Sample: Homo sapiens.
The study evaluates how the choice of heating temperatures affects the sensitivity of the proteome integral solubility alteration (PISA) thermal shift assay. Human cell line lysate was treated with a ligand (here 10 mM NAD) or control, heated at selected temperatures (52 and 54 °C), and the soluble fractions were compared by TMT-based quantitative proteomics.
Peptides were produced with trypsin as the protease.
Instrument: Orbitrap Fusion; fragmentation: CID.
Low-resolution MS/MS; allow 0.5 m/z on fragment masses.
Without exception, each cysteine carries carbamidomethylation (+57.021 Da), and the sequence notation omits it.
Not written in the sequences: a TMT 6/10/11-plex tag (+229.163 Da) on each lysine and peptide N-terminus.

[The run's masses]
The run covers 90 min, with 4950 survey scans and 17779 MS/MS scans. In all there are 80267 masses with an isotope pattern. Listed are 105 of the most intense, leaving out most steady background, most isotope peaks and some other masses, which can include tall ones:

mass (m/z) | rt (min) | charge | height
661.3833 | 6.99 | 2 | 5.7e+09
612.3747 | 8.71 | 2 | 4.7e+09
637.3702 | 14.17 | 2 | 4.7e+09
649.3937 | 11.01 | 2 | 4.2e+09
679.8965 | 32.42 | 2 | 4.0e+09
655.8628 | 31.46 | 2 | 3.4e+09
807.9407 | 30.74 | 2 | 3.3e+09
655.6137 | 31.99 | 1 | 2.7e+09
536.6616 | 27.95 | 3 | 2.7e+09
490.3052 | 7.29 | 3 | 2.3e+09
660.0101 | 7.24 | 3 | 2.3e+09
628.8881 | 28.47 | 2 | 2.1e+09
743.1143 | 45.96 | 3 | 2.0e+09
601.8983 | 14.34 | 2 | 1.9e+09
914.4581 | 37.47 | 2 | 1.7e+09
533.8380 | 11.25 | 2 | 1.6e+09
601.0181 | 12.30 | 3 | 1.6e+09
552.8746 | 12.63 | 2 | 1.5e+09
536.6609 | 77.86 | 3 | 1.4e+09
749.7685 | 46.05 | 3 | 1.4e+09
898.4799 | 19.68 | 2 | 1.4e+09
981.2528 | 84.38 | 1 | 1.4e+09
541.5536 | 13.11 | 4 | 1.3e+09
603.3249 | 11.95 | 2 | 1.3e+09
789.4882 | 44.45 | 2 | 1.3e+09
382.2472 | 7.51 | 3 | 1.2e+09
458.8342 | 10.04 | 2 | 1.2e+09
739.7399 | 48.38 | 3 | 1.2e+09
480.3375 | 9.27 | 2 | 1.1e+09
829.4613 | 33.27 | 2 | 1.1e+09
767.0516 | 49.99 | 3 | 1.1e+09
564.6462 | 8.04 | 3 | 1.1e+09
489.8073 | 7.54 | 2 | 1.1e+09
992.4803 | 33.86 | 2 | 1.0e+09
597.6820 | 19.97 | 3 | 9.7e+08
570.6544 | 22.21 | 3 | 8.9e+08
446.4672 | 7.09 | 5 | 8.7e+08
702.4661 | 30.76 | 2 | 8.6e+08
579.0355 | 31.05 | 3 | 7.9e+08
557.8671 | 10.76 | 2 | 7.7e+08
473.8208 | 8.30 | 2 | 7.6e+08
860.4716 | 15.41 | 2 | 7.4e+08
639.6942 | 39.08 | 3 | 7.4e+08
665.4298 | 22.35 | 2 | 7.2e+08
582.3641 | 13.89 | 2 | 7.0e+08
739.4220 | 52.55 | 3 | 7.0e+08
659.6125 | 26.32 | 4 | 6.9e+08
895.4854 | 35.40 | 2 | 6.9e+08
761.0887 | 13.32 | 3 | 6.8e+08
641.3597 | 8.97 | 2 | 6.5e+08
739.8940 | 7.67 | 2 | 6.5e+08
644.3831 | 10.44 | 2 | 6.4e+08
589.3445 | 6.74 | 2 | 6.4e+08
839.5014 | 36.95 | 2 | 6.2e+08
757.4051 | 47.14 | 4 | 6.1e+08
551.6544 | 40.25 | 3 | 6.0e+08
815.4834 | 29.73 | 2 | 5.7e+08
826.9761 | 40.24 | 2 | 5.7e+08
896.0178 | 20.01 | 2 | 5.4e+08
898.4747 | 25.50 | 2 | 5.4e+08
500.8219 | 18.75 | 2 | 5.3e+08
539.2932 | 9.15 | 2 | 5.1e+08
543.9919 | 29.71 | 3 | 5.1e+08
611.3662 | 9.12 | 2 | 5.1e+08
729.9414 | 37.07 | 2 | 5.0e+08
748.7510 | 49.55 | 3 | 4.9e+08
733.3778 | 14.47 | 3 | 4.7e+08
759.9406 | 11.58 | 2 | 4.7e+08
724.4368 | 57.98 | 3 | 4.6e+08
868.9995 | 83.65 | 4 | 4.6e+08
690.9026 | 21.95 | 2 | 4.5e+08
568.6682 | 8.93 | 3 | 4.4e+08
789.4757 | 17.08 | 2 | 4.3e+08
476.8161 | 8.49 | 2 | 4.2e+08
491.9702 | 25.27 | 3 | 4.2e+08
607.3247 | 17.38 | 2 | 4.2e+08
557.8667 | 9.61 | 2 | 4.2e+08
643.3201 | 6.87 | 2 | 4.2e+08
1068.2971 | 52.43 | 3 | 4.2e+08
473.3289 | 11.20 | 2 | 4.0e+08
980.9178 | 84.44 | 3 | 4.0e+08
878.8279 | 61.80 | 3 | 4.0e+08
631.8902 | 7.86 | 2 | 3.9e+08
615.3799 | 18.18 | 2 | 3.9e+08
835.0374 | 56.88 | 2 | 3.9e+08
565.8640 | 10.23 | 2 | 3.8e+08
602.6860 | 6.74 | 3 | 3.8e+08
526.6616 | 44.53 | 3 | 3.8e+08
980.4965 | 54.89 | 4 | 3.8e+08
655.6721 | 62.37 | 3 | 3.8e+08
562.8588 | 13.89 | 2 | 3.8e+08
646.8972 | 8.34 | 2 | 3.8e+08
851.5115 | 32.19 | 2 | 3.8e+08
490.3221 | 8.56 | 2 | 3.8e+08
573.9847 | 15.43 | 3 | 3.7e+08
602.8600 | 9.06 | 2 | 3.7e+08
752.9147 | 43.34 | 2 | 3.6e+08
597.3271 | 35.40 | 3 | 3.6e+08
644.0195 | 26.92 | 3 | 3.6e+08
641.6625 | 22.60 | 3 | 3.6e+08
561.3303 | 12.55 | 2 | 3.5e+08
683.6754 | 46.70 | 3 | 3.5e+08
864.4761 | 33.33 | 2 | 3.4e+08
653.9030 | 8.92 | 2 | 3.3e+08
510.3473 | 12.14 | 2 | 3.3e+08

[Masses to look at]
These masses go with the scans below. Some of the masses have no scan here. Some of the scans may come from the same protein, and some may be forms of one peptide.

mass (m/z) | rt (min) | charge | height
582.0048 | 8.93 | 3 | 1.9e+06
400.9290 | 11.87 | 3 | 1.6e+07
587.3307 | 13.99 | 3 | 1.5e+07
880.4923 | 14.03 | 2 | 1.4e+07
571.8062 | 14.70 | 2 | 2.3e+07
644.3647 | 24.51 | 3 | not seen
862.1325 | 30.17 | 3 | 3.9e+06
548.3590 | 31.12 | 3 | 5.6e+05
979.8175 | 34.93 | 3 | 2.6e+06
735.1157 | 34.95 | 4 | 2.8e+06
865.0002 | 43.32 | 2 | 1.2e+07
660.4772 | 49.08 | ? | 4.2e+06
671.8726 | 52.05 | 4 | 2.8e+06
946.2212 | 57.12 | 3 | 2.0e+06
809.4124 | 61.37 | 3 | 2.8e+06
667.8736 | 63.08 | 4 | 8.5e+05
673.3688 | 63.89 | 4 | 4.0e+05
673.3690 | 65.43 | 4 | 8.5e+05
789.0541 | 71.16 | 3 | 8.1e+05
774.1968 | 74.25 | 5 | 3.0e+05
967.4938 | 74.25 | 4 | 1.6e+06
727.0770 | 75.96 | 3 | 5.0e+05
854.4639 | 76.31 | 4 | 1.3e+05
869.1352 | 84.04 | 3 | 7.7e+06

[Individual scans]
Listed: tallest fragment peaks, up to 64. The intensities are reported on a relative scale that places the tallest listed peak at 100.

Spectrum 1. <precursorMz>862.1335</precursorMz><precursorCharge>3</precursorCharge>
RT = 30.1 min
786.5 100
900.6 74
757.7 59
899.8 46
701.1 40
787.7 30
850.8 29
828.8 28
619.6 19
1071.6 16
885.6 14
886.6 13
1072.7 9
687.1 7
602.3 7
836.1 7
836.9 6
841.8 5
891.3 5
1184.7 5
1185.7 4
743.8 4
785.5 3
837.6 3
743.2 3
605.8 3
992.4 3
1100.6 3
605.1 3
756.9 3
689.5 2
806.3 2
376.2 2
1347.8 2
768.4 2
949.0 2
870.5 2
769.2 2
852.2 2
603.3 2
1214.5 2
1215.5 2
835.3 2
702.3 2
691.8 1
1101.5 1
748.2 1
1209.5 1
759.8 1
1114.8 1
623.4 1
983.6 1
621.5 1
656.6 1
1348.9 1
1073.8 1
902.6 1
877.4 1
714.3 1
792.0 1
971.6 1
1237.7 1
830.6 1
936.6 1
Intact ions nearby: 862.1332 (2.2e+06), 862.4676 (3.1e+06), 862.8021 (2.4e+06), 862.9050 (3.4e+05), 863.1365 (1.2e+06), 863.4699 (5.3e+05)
Call: QIIEDQSGHYIWVPSPEK (prob. 0.99)
Source protein: Disks large homolog 3 (DLG3, Q92796)
Assigned peaks:
376.2	y1
602.3	y3
603.3	y3 isotope
619.6	b9^2
689.5	y4
701.1	b10^2
757.7	b11^2
768.4	y5-H2O
786.5	y5
787.7	y5 isotope
850.8	b12^2
885.6	y6
899.8	b13^2
1071.6	y7
1072.7	y7 isotope
1100.6	b8
1101.5	b8 isotope
1184.7	y8
1237.7	b9
1347.8	y9
1348.9	y9 isotope

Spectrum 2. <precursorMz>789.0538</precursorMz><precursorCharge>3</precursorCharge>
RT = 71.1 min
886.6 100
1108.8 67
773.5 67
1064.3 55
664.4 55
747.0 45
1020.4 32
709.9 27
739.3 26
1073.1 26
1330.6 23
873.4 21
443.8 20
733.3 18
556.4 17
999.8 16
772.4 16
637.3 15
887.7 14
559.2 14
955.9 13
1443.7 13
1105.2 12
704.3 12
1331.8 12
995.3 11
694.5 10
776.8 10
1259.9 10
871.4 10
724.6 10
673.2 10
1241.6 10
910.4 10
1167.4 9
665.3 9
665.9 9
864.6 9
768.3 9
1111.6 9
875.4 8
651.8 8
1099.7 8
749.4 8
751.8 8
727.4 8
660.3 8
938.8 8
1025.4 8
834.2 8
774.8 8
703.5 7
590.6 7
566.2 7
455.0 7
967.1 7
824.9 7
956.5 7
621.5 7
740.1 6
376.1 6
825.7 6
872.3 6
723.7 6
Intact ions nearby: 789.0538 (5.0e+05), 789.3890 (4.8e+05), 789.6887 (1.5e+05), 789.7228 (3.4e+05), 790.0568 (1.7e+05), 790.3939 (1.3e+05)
Call: ETVTILPGASFFSSDESFAM (prob. 0.90)
Source protein: Succinyl-CoA:3-ketoacid coenzyme A transferase 1, mitochondrial (OXCT1, P55809)
Assigned peaks:
443.8	b6^2
559.2	b3
566.2	y5-H2O
660.3	b4
664.4	b11-H2O^2
747.0	b12^2
768.3	y7-H2O
773.5	b5
824.9	b14-H2O^2
834.2	b14^2
873.4	y8
886.6	b6
887.7	b6 isotope
955.9	b16^2
999.8	b17^2
1020.4	y9
1064.3	b18-H2O^2
1073.1	b18^2
1099.7	b19-H2O^2
1108.8	b19^2
1111.6	b9
1167.4	y10

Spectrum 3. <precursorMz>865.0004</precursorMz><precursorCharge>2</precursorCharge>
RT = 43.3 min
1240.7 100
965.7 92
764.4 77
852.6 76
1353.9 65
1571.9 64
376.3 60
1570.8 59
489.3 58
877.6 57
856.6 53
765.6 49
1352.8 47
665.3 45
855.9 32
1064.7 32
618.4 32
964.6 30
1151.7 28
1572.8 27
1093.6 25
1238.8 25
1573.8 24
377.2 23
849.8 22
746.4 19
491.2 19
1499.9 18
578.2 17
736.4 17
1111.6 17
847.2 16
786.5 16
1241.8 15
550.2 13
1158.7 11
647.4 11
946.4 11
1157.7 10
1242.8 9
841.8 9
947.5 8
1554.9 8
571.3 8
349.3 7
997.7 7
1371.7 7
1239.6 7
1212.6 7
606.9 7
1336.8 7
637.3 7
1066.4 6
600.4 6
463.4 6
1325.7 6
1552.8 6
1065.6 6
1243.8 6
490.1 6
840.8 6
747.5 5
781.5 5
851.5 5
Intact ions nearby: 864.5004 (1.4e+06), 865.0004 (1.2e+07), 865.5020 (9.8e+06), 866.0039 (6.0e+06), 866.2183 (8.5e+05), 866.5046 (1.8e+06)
Call: FNSSVLSFEIK (prob. 0.99)
Source protein: TRAF-interacting protein with FHA domain-containing protein A (TIFA, Q96CG3)
Assigned peaks:
349.3	a1
376.3	y1
463.4	a2
489.3	y2
490.1	y2 isotope
491.2	b2
578.2	b3
600.4	y3-H2O
618.4	y3
637.3	a4
647.4	b4-H2O
665.3	b4
746.4	b5-H2O
764.4	b5
852.6	y5
855.9	precursor-H2O^2
877.6	b6
964.6	b7
965.7	y6
1064.7	y7
1065.6	y7 isotope
1093.6	b8-H2O
1111.6	b8
1151.7	y8
1212.6	a9
1238.8	y9
1239.6	y9 isotope
1240.7	b9
1241.8	b9 isotope
1325.7	a10
1336.8	b10-NH3
1352.8	y10
1353.9	b10

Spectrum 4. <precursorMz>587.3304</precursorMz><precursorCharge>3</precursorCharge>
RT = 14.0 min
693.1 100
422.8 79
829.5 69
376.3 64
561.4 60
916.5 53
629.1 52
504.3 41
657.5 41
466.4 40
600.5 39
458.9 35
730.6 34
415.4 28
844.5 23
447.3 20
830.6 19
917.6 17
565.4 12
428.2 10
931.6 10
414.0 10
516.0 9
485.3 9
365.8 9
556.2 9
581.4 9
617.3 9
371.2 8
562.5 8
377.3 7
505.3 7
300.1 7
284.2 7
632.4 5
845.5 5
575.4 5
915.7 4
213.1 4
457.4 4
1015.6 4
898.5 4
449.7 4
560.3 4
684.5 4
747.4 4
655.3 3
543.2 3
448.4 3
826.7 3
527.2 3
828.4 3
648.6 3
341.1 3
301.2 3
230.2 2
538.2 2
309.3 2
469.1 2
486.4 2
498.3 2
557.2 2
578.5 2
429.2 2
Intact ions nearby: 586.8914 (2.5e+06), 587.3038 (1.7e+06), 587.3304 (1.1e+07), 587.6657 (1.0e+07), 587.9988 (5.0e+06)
Call: NCIIVSPDAGGAK (prob. 0.99)
Source protein: Ribose-phosphate pyrophosphokinase 2 (PRPS2, P11908) (or a close relative)
Assigned peaks:
376.3	y1
377.3	y1 isotope
414.0	y7-H2O^2
415.4	b5^2
422.8	y7^2
447.3	y2
448.4	y2 isotope
458.9	b6^2
466.4	y8^2
498.3	b7-H2O^2
504.3	y3
505.3	y3 isotope
516.0	y9^2
561.4	y4
562.5	y4 isotope
581.4	precursor-H2O^3
600.5	b9^2
617.3	b3
629.1	y11^2 or b10^2
632.4	y5
657.5	b11^2
693.1	b12^2
747.4	y6
829.5	b5
830.6	b5 isotope
844.5	y7
845.5	y7 isotope
898.5	b6-H2O
916.5	b6
917.6	b6 isotope
931.6	y8

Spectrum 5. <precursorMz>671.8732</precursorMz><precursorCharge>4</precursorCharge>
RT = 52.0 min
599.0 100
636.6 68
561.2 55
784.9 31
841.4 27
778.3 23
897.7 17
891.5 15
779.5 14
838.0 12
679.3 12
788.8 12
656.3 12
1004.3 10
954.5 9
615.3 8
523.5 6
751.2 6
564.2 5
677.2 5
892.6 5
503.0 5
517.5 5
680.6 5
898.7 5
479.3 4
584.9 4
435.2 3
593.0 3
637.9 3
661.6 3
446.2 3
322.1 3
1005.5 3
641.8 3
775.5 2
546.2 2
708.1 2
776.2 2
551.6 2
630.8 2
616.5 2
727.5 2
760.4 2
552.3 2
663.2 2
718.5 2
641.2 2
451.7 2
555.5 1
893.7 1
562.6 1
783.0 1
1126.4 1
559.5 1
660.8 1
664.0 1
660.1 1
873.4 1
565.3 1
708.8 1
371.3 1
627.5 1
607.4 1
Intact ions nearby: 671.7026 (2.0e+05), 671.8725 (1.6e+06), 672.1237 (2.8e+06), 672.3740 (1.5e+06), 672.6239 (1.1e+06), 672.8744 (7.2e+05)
Call: QLLHSCTVIATNILLVDEIM(ox)R (prob. 0.99)
Source protein: T-complex protein 1 subunit zeta (CCT6A, P40227) (or a close relative)
Assigned peaks:
322.1	y2
435.2	y3
446.2	y7^2
546.2	y4-H2O
564.2	y4
565.3	y4 isotope
584.9	b8^2
679.3	y5
727.5	b11^2
760.4	y6-H2O
775.5	b12-H2O^2
778.3	y6
779.5	y6 isotope
784.9	b12^2
841.4	b13^2
891.5	y7
892.6	y7 isotope
897.7	b14^2
954.5	b15^2

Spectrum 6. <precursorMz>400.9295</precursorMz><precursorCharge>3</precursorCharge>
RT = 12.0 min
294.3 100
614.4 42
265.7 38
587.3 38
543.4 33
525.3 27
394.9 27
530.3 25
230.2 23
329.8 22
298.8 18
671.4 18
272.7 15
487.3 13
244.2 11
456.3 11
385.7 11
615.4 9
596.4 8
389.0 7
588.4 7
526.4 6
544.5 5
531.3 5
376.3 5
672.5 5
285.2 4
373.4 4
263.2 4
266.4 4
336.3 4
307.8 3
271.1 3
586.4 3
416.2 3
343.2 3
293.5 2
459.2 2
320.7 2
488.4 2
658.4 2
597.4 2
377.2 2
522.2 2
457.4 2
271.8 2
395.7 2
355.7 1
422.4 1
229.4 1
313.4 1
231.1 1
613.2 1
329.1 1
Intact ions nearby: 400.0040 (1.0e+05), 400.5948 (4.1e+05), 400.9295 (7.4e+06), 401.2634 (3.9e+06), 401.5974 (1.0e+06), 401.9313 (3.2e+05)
Call: LLSAGAT(-h2o)K (prob. 0.90)
Source protein: Ribose-phosphate pyrophosphokinase 2 (PRPS2, P11908)
Assigned peaks:
230.2	y2^2
265.7	y3^2
294.3	y4^2
298.8	b4-H2O^2
307.8	b4^2
329.8	y5^2
336.3	b5^2
343.2	b1
373.4	y6^2
376.3	y1
377.2	y1 isotope
394.9	precursor-H2O^3
456.3	b2
457.4	b2 isotope
459.2	y2
525.3	b3-H2O
526.4	b3-H2O isotope
530.3	y3
531.3	y3 isotope
543.4	b3
544.5	b3 isotope
587.3	y4
588.4	y4 isotope
596.4	b4-H2O
597.4	b4-H2O isotope
614.4	b4
615.4	b4 isotope
658.4	y5
671.4	b5
672.5	b5 isotope

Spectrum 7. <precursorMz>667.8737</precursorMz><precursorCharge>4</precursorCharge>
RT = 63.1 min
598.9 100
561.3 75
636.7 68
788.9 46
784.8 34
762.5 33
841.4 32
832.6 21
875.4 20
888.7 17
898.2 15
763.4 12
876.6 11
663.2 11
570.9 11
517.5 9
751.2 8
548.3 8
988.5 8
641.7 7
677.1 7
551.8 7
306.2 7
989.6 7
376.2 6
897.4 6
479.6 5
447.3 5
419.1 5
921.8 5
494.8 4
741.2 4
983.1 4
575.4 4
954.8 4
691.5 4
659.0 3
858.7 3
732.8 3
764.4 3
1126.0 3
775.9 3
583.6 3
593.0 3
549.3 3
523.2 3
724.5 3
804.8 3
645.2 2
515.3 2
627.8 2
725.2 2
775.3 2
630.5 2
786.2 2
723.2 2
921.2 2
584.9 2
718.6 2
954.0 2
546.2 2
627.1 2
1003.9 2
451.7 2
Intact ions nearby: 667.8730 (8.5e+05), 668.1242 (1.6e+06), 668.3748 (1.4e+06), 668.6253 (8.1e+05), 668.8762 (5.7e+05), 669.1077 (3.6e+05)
Compared with scan 5, the neutral mass is about 16.00 Da lighter. The peaks in common include that scan's b12^2, b13^2 and b15^2. Moved by the same mass: scan 5's y2 to 306.2, y4 to 548.3, y5 to 663.2, y6 to 762.5, y7 to 875.4.
Call: QLLHSCTVIATNILLVDEIMR (prob. 0.99)
Source protein: T-complex protein 1 subunit zeta (CCT6A, P40227) (or a close relative)
Assigned peaks:
306.2	y2
548.3	y4
549.3	y4 isotope
659.0	y11^2
663.2	y5
751.2	y13^2
762.5	y6
763.4	y6 isotope
784.8	b12^2
841.4	b13^2
875.4	y7
888.7	b14-H2O^2
954.0	b15^2
988.5	y8

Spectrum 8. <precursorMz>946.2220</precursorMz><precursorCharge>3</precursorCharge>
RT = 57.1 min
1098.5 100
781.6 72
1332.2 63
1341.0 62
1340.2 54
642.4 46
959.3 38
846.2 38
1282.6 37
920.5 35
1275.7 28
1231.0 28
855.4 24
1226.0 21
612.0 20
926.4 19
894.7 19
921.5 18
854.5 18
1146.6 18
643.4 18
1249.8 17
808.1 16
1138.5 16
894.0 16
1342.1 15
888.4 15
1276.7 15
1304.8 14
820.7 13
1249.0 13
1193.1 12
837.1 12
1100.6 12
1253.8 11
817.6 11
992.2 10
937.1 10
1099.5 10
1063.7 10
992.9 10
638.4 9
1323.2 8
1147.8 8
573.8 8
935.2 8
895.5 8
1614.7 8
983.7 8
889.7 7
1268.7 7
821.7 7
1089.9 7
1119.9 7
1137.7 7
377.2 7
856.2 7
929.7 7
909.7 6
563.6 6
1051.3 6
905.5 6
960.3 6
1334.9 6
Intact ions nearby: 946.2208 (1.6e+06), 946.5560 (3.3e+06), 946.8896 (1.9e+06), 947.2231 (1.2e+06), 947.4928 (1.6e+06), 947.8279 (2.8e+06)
Call: FWKPEEPIEVIRPDIAALVR (prob. 0.99)
Source protein: Probable glutathione peroxidase 8 (GPX8, Q8TED1)
Assigned peaks:
377.2	b1
573.8	b5^2
612.0	y11^2
638.4	b6^2
642.4	y6
643.4	y6 isotope
781.6	y14^2
808.1	b9^2
817.6	b17^3
837.1	y15-H2O^2
846.2	y15^2
854.5	y8
855.4	b18^3
888.4	b19^3
920.5	b3
921.5	b3 isotope
959.3	y17^2
992.2	b12^2
1098.5	b14^2
1137.7	y18^2
1146.6	b5
1147.8	b5 isotope
1226.0	b17^2
1231.0	y19^2
1275.7	b6
1276.7	b6 isotope
1282.6	b18^2
1332.2	b19^2
1334.9	y12-NH3

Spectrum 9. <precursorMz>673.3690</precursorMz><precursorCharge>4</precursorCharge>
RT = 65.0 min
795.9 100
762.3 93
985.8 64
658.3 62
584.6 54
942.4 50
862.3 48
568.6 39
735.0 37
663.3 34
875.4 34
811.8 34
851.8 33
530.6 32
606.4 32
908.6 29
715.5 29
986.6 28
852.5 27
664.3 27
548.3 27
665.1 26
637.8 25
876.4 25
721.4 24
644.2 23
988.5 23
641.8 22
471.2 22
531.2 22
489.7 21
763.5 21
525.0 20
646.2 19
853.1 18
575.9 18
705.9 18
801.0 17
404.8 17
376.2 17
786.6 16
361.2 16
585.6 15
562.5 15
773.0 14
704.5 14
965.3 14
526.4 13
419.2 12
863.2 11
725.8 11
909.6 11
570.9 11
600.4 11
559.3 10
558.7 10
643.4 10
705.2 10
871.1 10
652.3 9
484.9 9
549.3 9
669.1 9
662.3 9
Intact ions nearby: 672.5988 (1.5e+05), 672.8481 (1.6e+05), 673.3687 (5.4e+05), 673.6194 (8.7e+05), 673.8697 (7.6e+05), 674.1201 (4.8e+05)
Call: unassigned

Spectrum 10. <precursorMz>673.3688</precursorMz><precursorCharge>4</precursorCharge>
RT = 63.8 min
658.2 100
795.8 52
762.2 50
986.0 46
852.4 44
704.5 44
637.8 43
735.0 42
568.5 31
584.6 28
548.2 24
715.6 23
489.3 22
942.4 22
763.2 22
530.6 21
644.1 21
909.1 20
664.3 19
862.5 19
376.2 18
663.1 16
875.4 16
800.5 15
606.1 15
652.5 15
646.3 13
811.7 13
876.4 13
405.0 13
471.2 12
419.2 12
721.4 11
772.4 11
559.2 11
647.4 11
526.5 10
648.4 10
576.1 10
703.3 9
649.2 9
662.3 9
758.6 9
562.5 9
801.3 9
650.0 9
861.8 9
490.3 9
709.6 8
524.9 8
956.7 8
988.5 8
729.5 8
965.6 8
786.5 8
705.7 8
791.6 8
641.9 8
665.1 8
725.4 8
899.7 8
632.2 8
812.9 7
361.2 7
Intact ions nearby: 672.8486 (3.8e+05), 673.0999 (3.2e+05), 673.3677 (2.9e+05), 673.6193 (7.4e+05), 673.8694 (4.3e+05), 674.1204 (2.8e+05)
Call: unassigned

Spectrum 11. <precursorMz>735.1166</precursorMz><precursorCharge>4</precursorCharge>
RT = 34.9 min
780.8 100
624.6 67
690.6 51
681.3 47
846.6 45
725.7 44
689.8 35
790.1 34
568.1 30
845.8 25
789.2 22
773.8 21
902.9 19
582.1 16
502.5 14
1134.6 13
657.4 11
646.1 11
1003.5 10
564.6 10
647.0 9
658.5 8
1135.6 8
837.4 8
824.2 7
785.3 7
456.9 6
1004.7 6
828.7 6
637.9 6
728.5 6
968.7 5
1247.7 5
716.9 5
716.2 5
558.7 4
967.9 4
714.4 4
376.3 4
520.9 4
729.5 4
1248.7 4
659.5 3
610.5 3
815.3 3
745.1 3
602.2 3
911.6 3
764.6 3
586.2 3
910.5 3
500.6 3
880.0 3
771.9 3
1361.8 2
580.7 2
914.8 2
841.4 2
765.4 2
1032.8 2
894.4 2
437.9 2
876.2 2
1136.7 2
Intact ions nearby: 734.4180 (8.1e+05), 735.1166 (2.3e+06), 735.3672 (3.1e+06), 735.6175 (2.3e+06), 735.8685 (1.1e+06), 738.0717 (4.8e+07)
Call: QLDQCEMILQASEYEDLEHK (prob. 0.99)
Source protein: 5'-deoxynucleotidase HDDC2 (HDDC2, Q7Z4H3)
Assigned peaks:
376.3	y1
502.5	b6^2
564.6	y12^3
568.1	b7^2 or b3-H2O
582.1	y7^2
586.2	b3
624.6	b8^2
646.1	y14^3 or y8^2
689.8	y9^2
714.4	b4
725.7	y10^2
745.1	b10^2
780.8	b11^2
789.2	y11^2
845.8	y12^2
902.9	y13^2
967.9	y14^2
1003.5	b6
1004.7	b6 isotope
1032.8	y15^2
1134.6	b7
1135.6	b7 isotope
1247.7	b8
1248.7	b8 isotope

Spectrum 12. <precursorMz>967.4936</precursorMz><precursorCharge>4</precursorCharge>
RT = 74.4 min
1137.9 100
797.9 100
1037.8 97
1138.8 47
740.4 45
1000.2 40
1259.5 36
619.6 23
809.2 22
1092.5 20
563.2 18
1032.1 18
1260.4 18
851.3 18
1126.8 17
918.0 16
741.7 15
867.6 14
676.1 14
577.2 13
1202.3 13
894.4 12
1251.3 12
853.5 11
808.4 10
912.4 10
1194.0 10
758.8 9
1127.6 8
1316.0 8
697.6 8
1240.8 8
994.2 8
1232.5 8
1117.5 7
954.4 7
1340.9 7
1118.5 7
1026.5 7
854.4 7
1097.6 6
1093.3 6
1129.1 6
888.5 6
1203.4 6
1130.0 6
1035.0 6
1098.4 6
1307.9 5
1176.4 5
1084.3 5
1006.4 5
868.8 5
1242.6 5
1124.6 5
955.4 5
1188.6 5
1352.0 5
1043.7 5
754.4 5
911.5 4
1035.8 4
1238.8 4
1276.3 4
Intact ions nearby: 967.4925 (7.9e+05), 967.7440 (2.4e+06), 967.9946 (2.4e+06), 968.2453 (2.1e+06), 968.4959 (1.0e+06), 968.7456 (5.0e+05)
Call: QILLGIQELLNEPNIQDPAQAEAYTIYCQNR with a sodium ion in place of a proton (+21.982 Da); the site is not settled (prob. 0.90)
Source protein: SUMO-conjugating enzyme UBC9 (UBE2I, P63279)
Assigned peaks:
577.2	y4
619.6	b9^2
676.1	b10^2
697.6	b4
740.4	y5
758.8	y12^2
853.5	y6
854.4	y6 isotope
867.6	b6
911.5	y15^2
954.4	y7
955.4	y7 isotope
1032.1	y17^2
1092.5	b17^2
1117.5	y8
1124.6	b8
1137.9	y19^2
1176.4	b19^2
1188.6	y9
1202.3	y20^2
1259.5	y21^2
1316.0	y22^2

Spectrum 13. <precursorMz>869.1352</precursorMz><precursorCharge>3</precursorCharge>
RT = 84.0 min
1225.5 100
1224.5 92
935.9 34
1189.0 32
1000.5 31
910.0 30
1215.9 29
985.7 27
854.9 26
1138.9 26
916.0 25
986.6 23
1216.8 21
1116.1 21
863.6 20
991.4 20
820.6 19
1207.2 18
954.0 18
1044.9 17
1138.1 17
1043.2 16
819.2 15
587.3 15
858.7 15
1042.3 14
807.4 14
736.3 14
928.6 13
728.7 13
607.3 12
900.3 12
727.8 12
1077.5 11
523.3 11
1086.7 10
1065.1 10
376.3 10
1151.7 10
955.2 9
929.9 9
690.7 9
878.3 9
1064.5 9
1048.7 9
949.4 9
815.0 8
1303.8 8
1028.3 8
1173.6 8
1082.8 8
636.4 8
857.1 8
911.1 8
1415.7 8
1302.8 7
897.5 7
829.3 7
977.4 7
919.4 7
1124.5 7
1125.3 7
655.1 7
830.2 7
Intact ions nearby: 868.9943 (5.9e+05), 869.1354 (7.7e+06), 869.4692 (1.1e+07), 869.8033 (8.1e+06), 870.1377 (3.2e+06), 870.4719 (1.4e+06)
Call: TFEEAAAQLLESSVQNLFK plus a sodium ion in place of a proton (+21.982 Da), site not determined (prob. 0.90)
Source protein: General transcription factor 3C polypeptide 4 (GTF3C4, Q9UKN8)
Assigned peaks:
376.3	y1
523.3	y2
607.3	b3
636.4	y3
727.8	b11^2
736.3	b4
807.4	b5
815.0	b13^2
829.3	y12^2
878.3	b6 or y5
900.3	y14^2
919.4	b15-H2O^2
928.6	b15^2
935.9	y15^2
949.4	b7
985.7	b16^2
1000.5	y16^2
1042.3	b17^2
1064.5	y7 or y17^2
1077.5	b8
1116.1	b18^2
1138.1	y18^2
1151.7	y8
1173.6	b9-NH3
1302.8	y9
1303.8	b10
1415.7	y10

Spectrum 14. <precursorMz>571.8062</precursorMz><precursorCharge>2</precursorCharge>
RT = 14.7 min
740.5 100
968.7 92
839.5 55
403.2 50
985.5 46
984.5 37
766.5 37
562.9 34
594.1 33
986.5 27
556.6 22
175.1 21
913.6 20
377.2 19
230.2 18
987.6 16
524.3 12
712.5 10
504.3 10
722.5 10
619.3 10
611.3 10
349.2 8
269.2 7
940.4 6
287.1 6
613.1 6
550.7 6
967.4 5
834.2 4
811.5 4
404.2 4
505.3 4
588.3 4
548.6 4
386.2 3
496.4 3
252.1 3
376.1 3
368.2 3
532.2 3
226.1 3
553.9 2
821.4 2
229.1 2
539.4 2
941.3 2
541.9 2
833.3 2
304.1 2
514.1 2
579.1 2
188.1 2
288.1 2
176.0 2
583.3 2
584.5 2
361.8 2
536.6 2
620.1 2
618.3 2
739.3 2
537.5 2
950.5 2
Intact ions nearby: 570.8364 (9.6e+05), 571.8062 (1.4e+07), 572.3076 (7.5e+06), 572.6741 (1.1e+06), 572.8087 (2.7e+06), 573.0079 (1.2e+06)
Call: FFSEVER (prob. 0.99)
Source protein: Proliferation-associated protein 2G4 (PA2G4, Q9UQ80)
Assigned peaks:
175.1	y1
287.1	y2-NH3
304.1	y2
349.2	a1
377.2	b1
386.2	y3-NH3
403.2	y3
404.2	y3 isotope
496.4	a2
524.3	b2
532.2	y4
562.9	precursor-H2O^2
611.3	b3
619.3	y5
620.1	y5 isotope
722.5	b4-H2O
740.5	b4
766.5	y6
811.5	a5
821.4	b5-H2O
839.5	b5
940.4	a6
968.7	b6

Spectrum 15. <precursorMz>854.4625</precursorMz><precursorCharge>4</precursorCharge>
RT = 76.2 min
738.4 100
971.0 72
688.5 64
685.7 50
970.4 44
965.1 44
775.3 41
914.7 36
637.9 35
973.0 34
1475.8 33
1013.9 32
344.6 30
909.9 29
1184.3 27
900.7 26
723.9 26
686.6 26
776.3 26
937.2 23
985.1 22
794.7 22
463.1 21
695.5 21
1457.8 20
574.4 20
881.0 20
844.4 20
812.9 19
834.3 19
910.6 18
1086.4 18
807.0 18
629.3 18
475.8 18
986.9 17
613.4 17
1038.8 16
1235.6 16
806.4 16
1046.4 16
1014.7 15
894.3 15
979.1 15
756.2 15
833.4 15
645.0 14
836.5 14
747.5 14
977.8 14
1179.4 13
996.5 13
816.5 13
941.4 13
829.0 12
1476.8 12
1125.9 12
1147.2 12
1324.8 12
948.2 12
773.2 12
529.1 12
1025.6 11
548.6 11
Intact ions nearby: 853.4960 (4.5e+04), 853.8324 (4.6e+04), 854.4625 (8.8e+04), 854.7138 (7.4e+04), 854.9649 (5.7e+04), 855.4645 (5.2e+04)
Call: LEDILMDDTLSPVGVTDPLLSSVSPGASK (prob. 0.90)
Source protein: Microphthalmia-associated transcription factor (MITF, O75030)
Assigned peaks:
463.1	y2
574.4	y4-NH3
637.9	y11^2
688.5	y5
738.4	b11^2
775.3	y6
776.3	y6 isotope
794.7	y14^2
844.4	y15^2
914.7	b15^2
965.1	b16^2
971.0	y18^2
1013.9	y19^2 or b17-H2O^2
1184.3	b20^2
1475.8	b11

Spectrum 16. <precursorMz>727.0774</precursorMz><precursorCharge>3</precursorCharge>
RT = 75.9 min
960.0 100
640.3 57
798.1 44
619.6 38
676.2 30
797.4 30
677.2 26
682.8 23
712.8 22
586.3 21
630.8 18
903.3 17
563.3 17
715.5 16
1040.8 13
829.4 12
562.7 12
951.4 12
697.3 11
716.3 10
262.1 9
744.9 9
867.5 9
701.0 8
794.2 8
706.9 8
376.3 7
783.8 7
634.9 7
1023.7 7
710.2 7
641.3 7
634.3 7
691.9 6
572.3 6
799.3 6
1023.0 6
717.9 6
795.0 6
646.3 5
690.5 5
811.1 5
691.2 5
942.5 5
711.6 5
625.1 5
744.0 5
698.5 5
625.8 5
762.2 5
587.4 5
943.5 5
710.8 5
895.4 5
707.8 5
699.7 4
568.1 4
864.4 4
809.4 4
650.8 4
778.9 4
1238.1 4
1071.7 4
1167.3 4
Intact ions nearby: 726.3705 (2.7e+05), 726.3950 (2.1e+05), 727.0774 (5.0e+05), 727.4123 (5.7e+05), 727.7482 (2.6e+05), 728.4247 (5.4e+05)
Relative to scan 12, this peptide measures about 1687.73 Da lighter. The peaks in common include scan 12's b6, b9^2 and b10^2.
Call: QILLGIQELLNEPNIQD (prob. 0.90)
Source protein: SUMO-conjugating enzyme UBC9 (UBE2I, P63279)
Assigned peaks:
262.1	y2
563.3	b8^2
586.3	y5
587.4	y5 isotope
619.6	b9^2
676.2	b10^2
697.3	y6-H2O or b4
715.5	y6
797.4	b12^2
829.4	y7
867.5	b6
903.3	b14^2
942.5	y8
960.0	b15^2
1023.7	b16^2

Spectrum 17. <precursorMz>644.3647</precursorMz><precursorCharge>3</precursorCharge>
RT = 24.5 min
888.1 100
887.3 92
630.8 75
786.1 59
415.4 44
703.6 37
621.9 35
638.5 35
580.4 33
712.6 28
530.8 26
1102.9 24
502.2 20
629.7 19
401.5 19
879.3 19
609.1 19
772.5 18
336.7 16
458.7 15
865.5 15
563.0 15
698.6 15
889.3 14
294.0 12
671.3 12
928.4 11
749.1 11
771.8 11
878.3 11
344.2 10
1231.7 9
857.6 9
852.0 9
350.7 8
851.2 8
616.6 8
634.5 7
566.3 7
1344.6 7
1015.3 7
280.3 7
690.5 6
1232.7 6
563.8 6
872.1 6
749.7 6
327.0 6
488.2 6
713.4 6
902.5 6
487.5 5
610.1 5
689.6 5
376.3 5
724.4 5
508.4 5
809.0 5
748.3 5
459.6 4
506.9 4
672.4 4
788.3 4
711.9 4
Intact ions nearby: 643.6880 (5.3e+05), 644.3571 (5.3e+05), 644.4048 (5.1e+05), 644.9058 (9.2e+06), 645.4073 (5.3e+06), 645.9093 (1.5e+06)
Call: KIESSGVTYFWR (prob. 0.99)
Source protein: General transcription factor 3C polypeptide 4 (GTF3C4, Q9UKN8)
Assigned peaks:
344.2	y2-NH3
350.7	b2^2
415.4	b3^2
458.7	b4^2
502.2	b5^2
530.8	b6^2
580.4	b7^2
616.6	y10^2
621.9	b8-H2O^2
630.8	b8^2
638.5	precursor-H2O^3
671.3	y4
672.4	y4 isotope
703.6	b9-H2O^2
712.6	b9^2
772.5	y5
786.1	b10^2
879.3	b11^2
928.4	y7
1231.7	y10
1232.7	y10 isotope
1344.6	y11

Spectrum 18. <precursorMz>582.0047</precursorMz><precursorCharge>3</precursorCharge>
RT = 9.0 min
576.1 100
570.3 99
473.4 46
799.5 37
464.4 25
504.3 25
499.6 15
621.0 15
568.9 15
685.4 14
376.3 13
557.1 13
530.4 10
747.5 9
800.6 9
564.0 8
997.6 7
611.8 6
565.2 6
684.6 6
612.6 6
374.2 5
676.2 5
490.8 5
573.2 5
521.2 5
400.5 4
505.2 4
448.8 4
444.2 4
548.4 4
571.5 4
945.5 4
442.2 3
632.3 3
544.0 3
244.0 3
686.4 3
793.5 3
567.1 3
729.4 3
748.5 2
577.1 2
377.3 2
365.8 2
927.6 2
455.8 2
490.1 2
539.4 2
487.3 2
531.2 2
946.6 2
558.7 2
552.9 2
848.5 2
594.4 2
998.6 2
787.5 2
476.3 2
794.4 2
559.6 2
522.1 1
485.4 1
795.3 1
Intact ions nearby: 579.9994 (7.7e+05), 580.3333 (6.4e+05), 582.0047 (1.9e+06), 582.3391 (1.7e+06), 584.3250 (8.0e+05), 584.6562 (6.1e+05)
Call: TIIQNPTDQQK (prob. 0.99)
Source protein: Proliferation-associated protein 2G4 (PA2G4, Q9UQ80)
Assigned peaks:
374.2	y4^2
376.3	y1
377.3	y1 isotope
444.2	b2
448.8	b6^2
464.4	y6-H2O^2
473.4	y6^2
499.6	b7^2
504.3	y2
505.2	y2 isotope
530.4	y7^2
557.1	b8^2
576.1	precursor-H2O^3
611.8	b9-H2O^2
621.0	b9^2
685.4	b4
686.4	b4 isotope
729.4	y4-H2O
747.5	y4
748.5	y4 isotope
799.5	b5
800.6	b5 isotope
945.5	y6
946.6	y6 isotope
997.6	b7
998.6	b7 isotope

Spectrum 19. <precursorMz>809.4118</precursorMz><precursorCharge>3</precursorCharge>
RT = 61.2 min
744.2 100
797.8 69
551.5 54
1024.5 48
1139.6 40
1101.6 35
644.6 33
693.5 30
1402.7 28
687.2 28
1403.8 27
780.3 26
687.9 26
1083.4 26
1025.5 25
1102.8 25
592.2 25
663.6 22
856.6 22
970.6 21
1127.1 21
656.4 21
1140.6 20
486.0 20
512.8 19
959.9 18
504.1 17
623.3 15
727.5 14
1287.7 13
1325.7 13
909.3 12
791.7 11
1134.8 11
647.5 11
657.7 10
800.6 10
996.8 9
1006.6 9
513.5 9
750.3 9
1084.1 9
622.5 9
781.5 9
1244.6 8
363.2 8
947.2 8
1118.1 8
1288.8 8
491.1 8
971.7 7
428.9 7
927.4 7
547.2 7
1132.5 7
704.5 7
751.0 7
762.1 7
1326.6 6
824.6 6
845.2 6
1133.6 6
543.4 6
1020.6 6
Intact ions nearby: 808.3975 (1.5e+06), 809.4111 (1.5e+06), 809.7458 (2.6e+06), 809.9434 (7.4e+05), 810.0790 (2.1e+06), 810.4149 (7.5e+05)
Call: LTVIAENMWDPFSTTQTSR (prob. 0.99)
Source protein: PAX3- and PAX7-binding protein 1 (PAXBP1, Q9Y5B6)
Assigned peaks:
363.2	y3
428.9	b6^2
486.0	b7^2
491.1	y4
512.8	y9^2
543.4	b3
551.5	b8^2
592.2	y5
644.6	b9^2
656.4	b4
663.6	y11^2
693.5	y6
727.5	b5
750.3	b11^2
780.3	y7
781.5	y7 isotope
856.6	b6
927.4	y8
970.6	b7
971.7	b7 isotope
1024.5	y9
1025.5	y9 isotope
1083.4	b17^2
1101.6	b8
1102.8	b8 isotope
1139.6	y10
1140.6	y10 isotope
1287.7	b9
1288.8	b9 isotope
1325.7	y11
1326.6	y11 isotope
1402.7	b10
1403.8	b10 isotope

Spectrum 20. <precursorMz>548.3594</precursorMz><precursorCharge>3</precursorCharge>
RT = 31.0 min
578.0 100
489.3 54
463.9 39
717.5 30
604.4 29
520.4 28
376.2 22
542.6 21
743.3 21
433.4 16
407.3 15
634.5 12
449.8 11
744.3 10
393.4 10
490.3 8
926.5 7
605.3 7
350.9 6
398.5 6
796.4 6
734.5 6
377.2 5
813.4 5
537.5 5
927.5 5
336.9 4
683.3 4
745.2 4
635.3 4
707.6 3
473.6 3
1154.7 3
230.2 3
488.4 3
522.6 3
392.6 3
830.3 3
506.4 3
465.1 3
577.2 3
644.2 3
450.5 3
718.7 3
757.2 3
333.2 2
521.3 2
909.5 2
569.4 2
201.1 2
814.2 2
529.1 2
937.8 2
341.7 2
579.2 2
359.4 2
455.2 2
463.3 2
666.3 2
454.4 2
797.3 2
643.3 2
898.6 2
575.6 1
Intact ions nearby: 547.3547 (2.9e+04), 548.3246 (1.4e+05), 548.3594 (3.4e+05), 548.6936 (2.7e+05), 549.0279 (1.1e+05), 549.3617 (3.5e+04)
Call: RVQSLILDLK (prob. 0.99)
Source protein: E3 ubiquitin-protein ligase UBR2 (UBR2, Q8IWV8)
Assigned peaks:
376.2	y1
377.2	y1 isotope
407.3	b5^2
463.9	b6^2
489.3	y2
490.3	y2 isotope
520.4	b7^2
542.6	precursor-H2O^3
578.0	b8^2
604.4	y3
605.3	y3 isotope
634.5	b9^2
717.5	y4
796.4	b5-NH3
797.3	b5-NH3 isotope
813.4	b5
814.2	b5 isotope
909.5	b6-NH3
926.5	b6
927.5	b6 isotope
1154.7	b8

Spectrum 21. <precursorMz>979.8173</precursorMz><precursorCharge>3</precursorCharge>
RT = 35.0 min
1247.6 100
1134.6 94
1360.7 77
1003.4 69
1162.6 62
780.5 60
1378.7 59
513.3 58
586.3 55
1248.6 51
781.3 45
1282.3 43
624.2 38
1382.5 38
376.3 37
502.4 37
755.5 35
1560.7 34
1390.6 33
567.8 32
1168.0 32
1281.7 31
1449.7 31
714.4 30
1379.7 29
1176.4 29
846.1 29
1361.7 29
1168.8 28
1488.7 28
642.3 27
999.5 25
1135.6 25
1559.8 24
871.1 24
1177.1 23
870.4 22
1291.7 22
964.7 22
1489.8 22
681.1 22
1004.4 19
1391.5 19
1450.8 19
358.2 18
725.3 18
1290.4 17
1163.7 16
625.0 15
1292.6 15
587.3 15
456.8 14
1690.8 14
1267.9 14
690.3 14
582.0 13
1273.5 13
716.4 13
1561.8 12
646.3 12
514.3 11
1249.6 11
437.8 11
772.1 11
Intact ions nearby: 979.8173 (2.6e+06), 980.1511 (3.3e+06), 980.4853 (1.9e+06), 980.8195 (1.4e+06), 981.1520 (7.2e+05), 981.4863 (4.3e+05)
Same neutral mass as scan 11, at another charge and at about the same time. The peaks in common include scan 11's b6^2, b7, b8, b11^2, y1, y7^2, y10^2 and y12^2.
Call: QLDQCEMILQASEYEDLEHK (prob. 0.99)
Source protein: 5'-deoxynucleotidase HDDC2 (HDDC2, Q7Z4H3)
Assigned peaks:
358.2	b1
376.3	y1
437.8	b5^2
502.4	b6^2
513.3	y2
514.3	y2 isotope
567.8	b7^2
582.0	y7^2
586.3	b3
587.3	b3 isotope
642.3	y3
714.4	b4
716.4	y10-H2O^2
725.3	y10^2
755.5	y4
780.5	b11^2
846.1	y12^2
999.5	y6
1003.4	b6
1004.4	b6 isotope
1134.6	b7
1135.6	b7 isotope
1162.6	y7
1163.7	y7 isotope
1176.4	y17^2
1247.6	b8
1248.6	b8 isotope
1281.7	b19^2
1291.7	y8
1292.6	y8 isotope
1360.7	b9
1378.7	y9
1379.7	y9 isotope
1449.7	y10
1450.8	y10 isotope
1488.7	b10
1489.8	b10 isotope
1559.8	b11
1690.8	y12

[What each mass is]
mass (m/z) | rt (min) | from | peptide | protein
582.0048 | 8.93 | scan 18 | TIIQNPTDQQK | PA2G4
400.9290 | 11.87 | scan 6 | LLSAGAT(-h2o)K | PRPS2
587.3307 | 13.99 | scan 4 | NCIIVSPDAGGAK | PRPS2 (or a close relative)
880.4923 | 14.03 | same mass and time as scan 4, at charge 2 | NCIIVSPDAGGAK | PRPS2 (or a close relative)
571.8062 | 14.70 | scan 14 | FFSEVER | PA2G4
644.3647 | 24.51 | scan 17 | KIESSGVTYFWR | GTF3C4
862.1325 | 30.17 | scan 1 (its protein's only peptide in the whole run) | QIIEDQSGHYIWVPSPEK | DLG3 (rests on one peptide)
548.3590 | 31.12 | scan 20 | RVQSLILDLK | UBR2
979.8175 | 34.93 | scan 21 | QLDQCEMILQASEYEDLEHK | HDDC2
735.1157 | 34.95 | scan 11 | QLDQCEMILQASEYEDLEHK | HDDC2
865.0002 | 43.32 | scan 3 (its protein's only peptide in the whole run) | FNSSVLSFEIK | TIFA (rests on one peptide)
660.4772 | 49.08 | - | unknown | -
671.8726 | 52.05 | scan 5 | QLLHSCTVIATNILLVDEIM(ox)R | CCT6A (or a close relative)
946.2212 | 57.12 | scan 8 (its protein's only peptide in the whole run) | FWKPEEPIEVIRPDIAALVR | GPX8 (rests on one peptide)
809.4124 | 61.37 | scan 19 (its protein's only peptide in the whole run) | LTVIAENMWDPFSTTQTSR | PAXBP1 (rests on one peptide)
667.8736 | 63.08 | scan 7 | QLLHSCTVIATNILLVDEIMR | CCT6A (or a close relative)
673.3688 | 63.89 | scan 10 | unknown | -
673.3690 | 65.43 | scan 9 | unknown | -
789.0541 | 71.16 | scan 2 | ETVTILPGASFFSSDESFAM | OXCT1
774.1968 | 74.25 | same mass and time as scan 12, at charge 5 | QILLGIQELLNEPNIQDPAQAEAYTIYCQNR with a sodium ion in place of a proton (+21.982 Da); the site is not settled | UBE2I
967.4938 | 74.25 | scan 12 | QILLGIQELLNEPNIQDPAQAEAYTIYCQNR plus a sodium ion in place of a proton (+21.982 Da), site not determined | UBE2I
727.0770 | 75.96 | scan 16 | QILLGIQELLNEPNIQD | UBE2I
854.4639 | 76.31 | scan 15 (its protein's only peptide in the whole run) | LEDILMDDTLSPVGVTDPLLSSVSPGASK | MITF (rests on one peptide)
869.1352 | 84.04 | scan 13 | TFEEAAAQLLESSVQNLFK with a sodium ion in place of a proton (+21.982 Da); the site is not settled | GTF3C4

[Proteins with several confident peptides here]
- Scans 4 and 6: 2 peptides of Ribose-phosphate pyrophosphokinase 2 (PRPS2, P11908). These scans cover residues 164-176 and 236-243 of its 318 residues. 1 of the peptides could also come from a close relative.
- Scans 12 and 16: 2 peptides of SUMO-conjugating enzyme UBC9 (UBE2I, P63279). These scans cover residues 111-141 of its 158 residues.
- Scans 13 and 17: 2 peptides of General transcription factor 3C polypeptide 4 (GTF3C4, Q9UKN8). These scans cover residues 517-535 and 564-575 of its 822 residues.
- Scans 14 and 18: 2 peptides of Proliferation-associated protein 2G4 (PA2G4, Q9UQ80). These scans cover residues 200-210 and 265-271 of its 394 residues.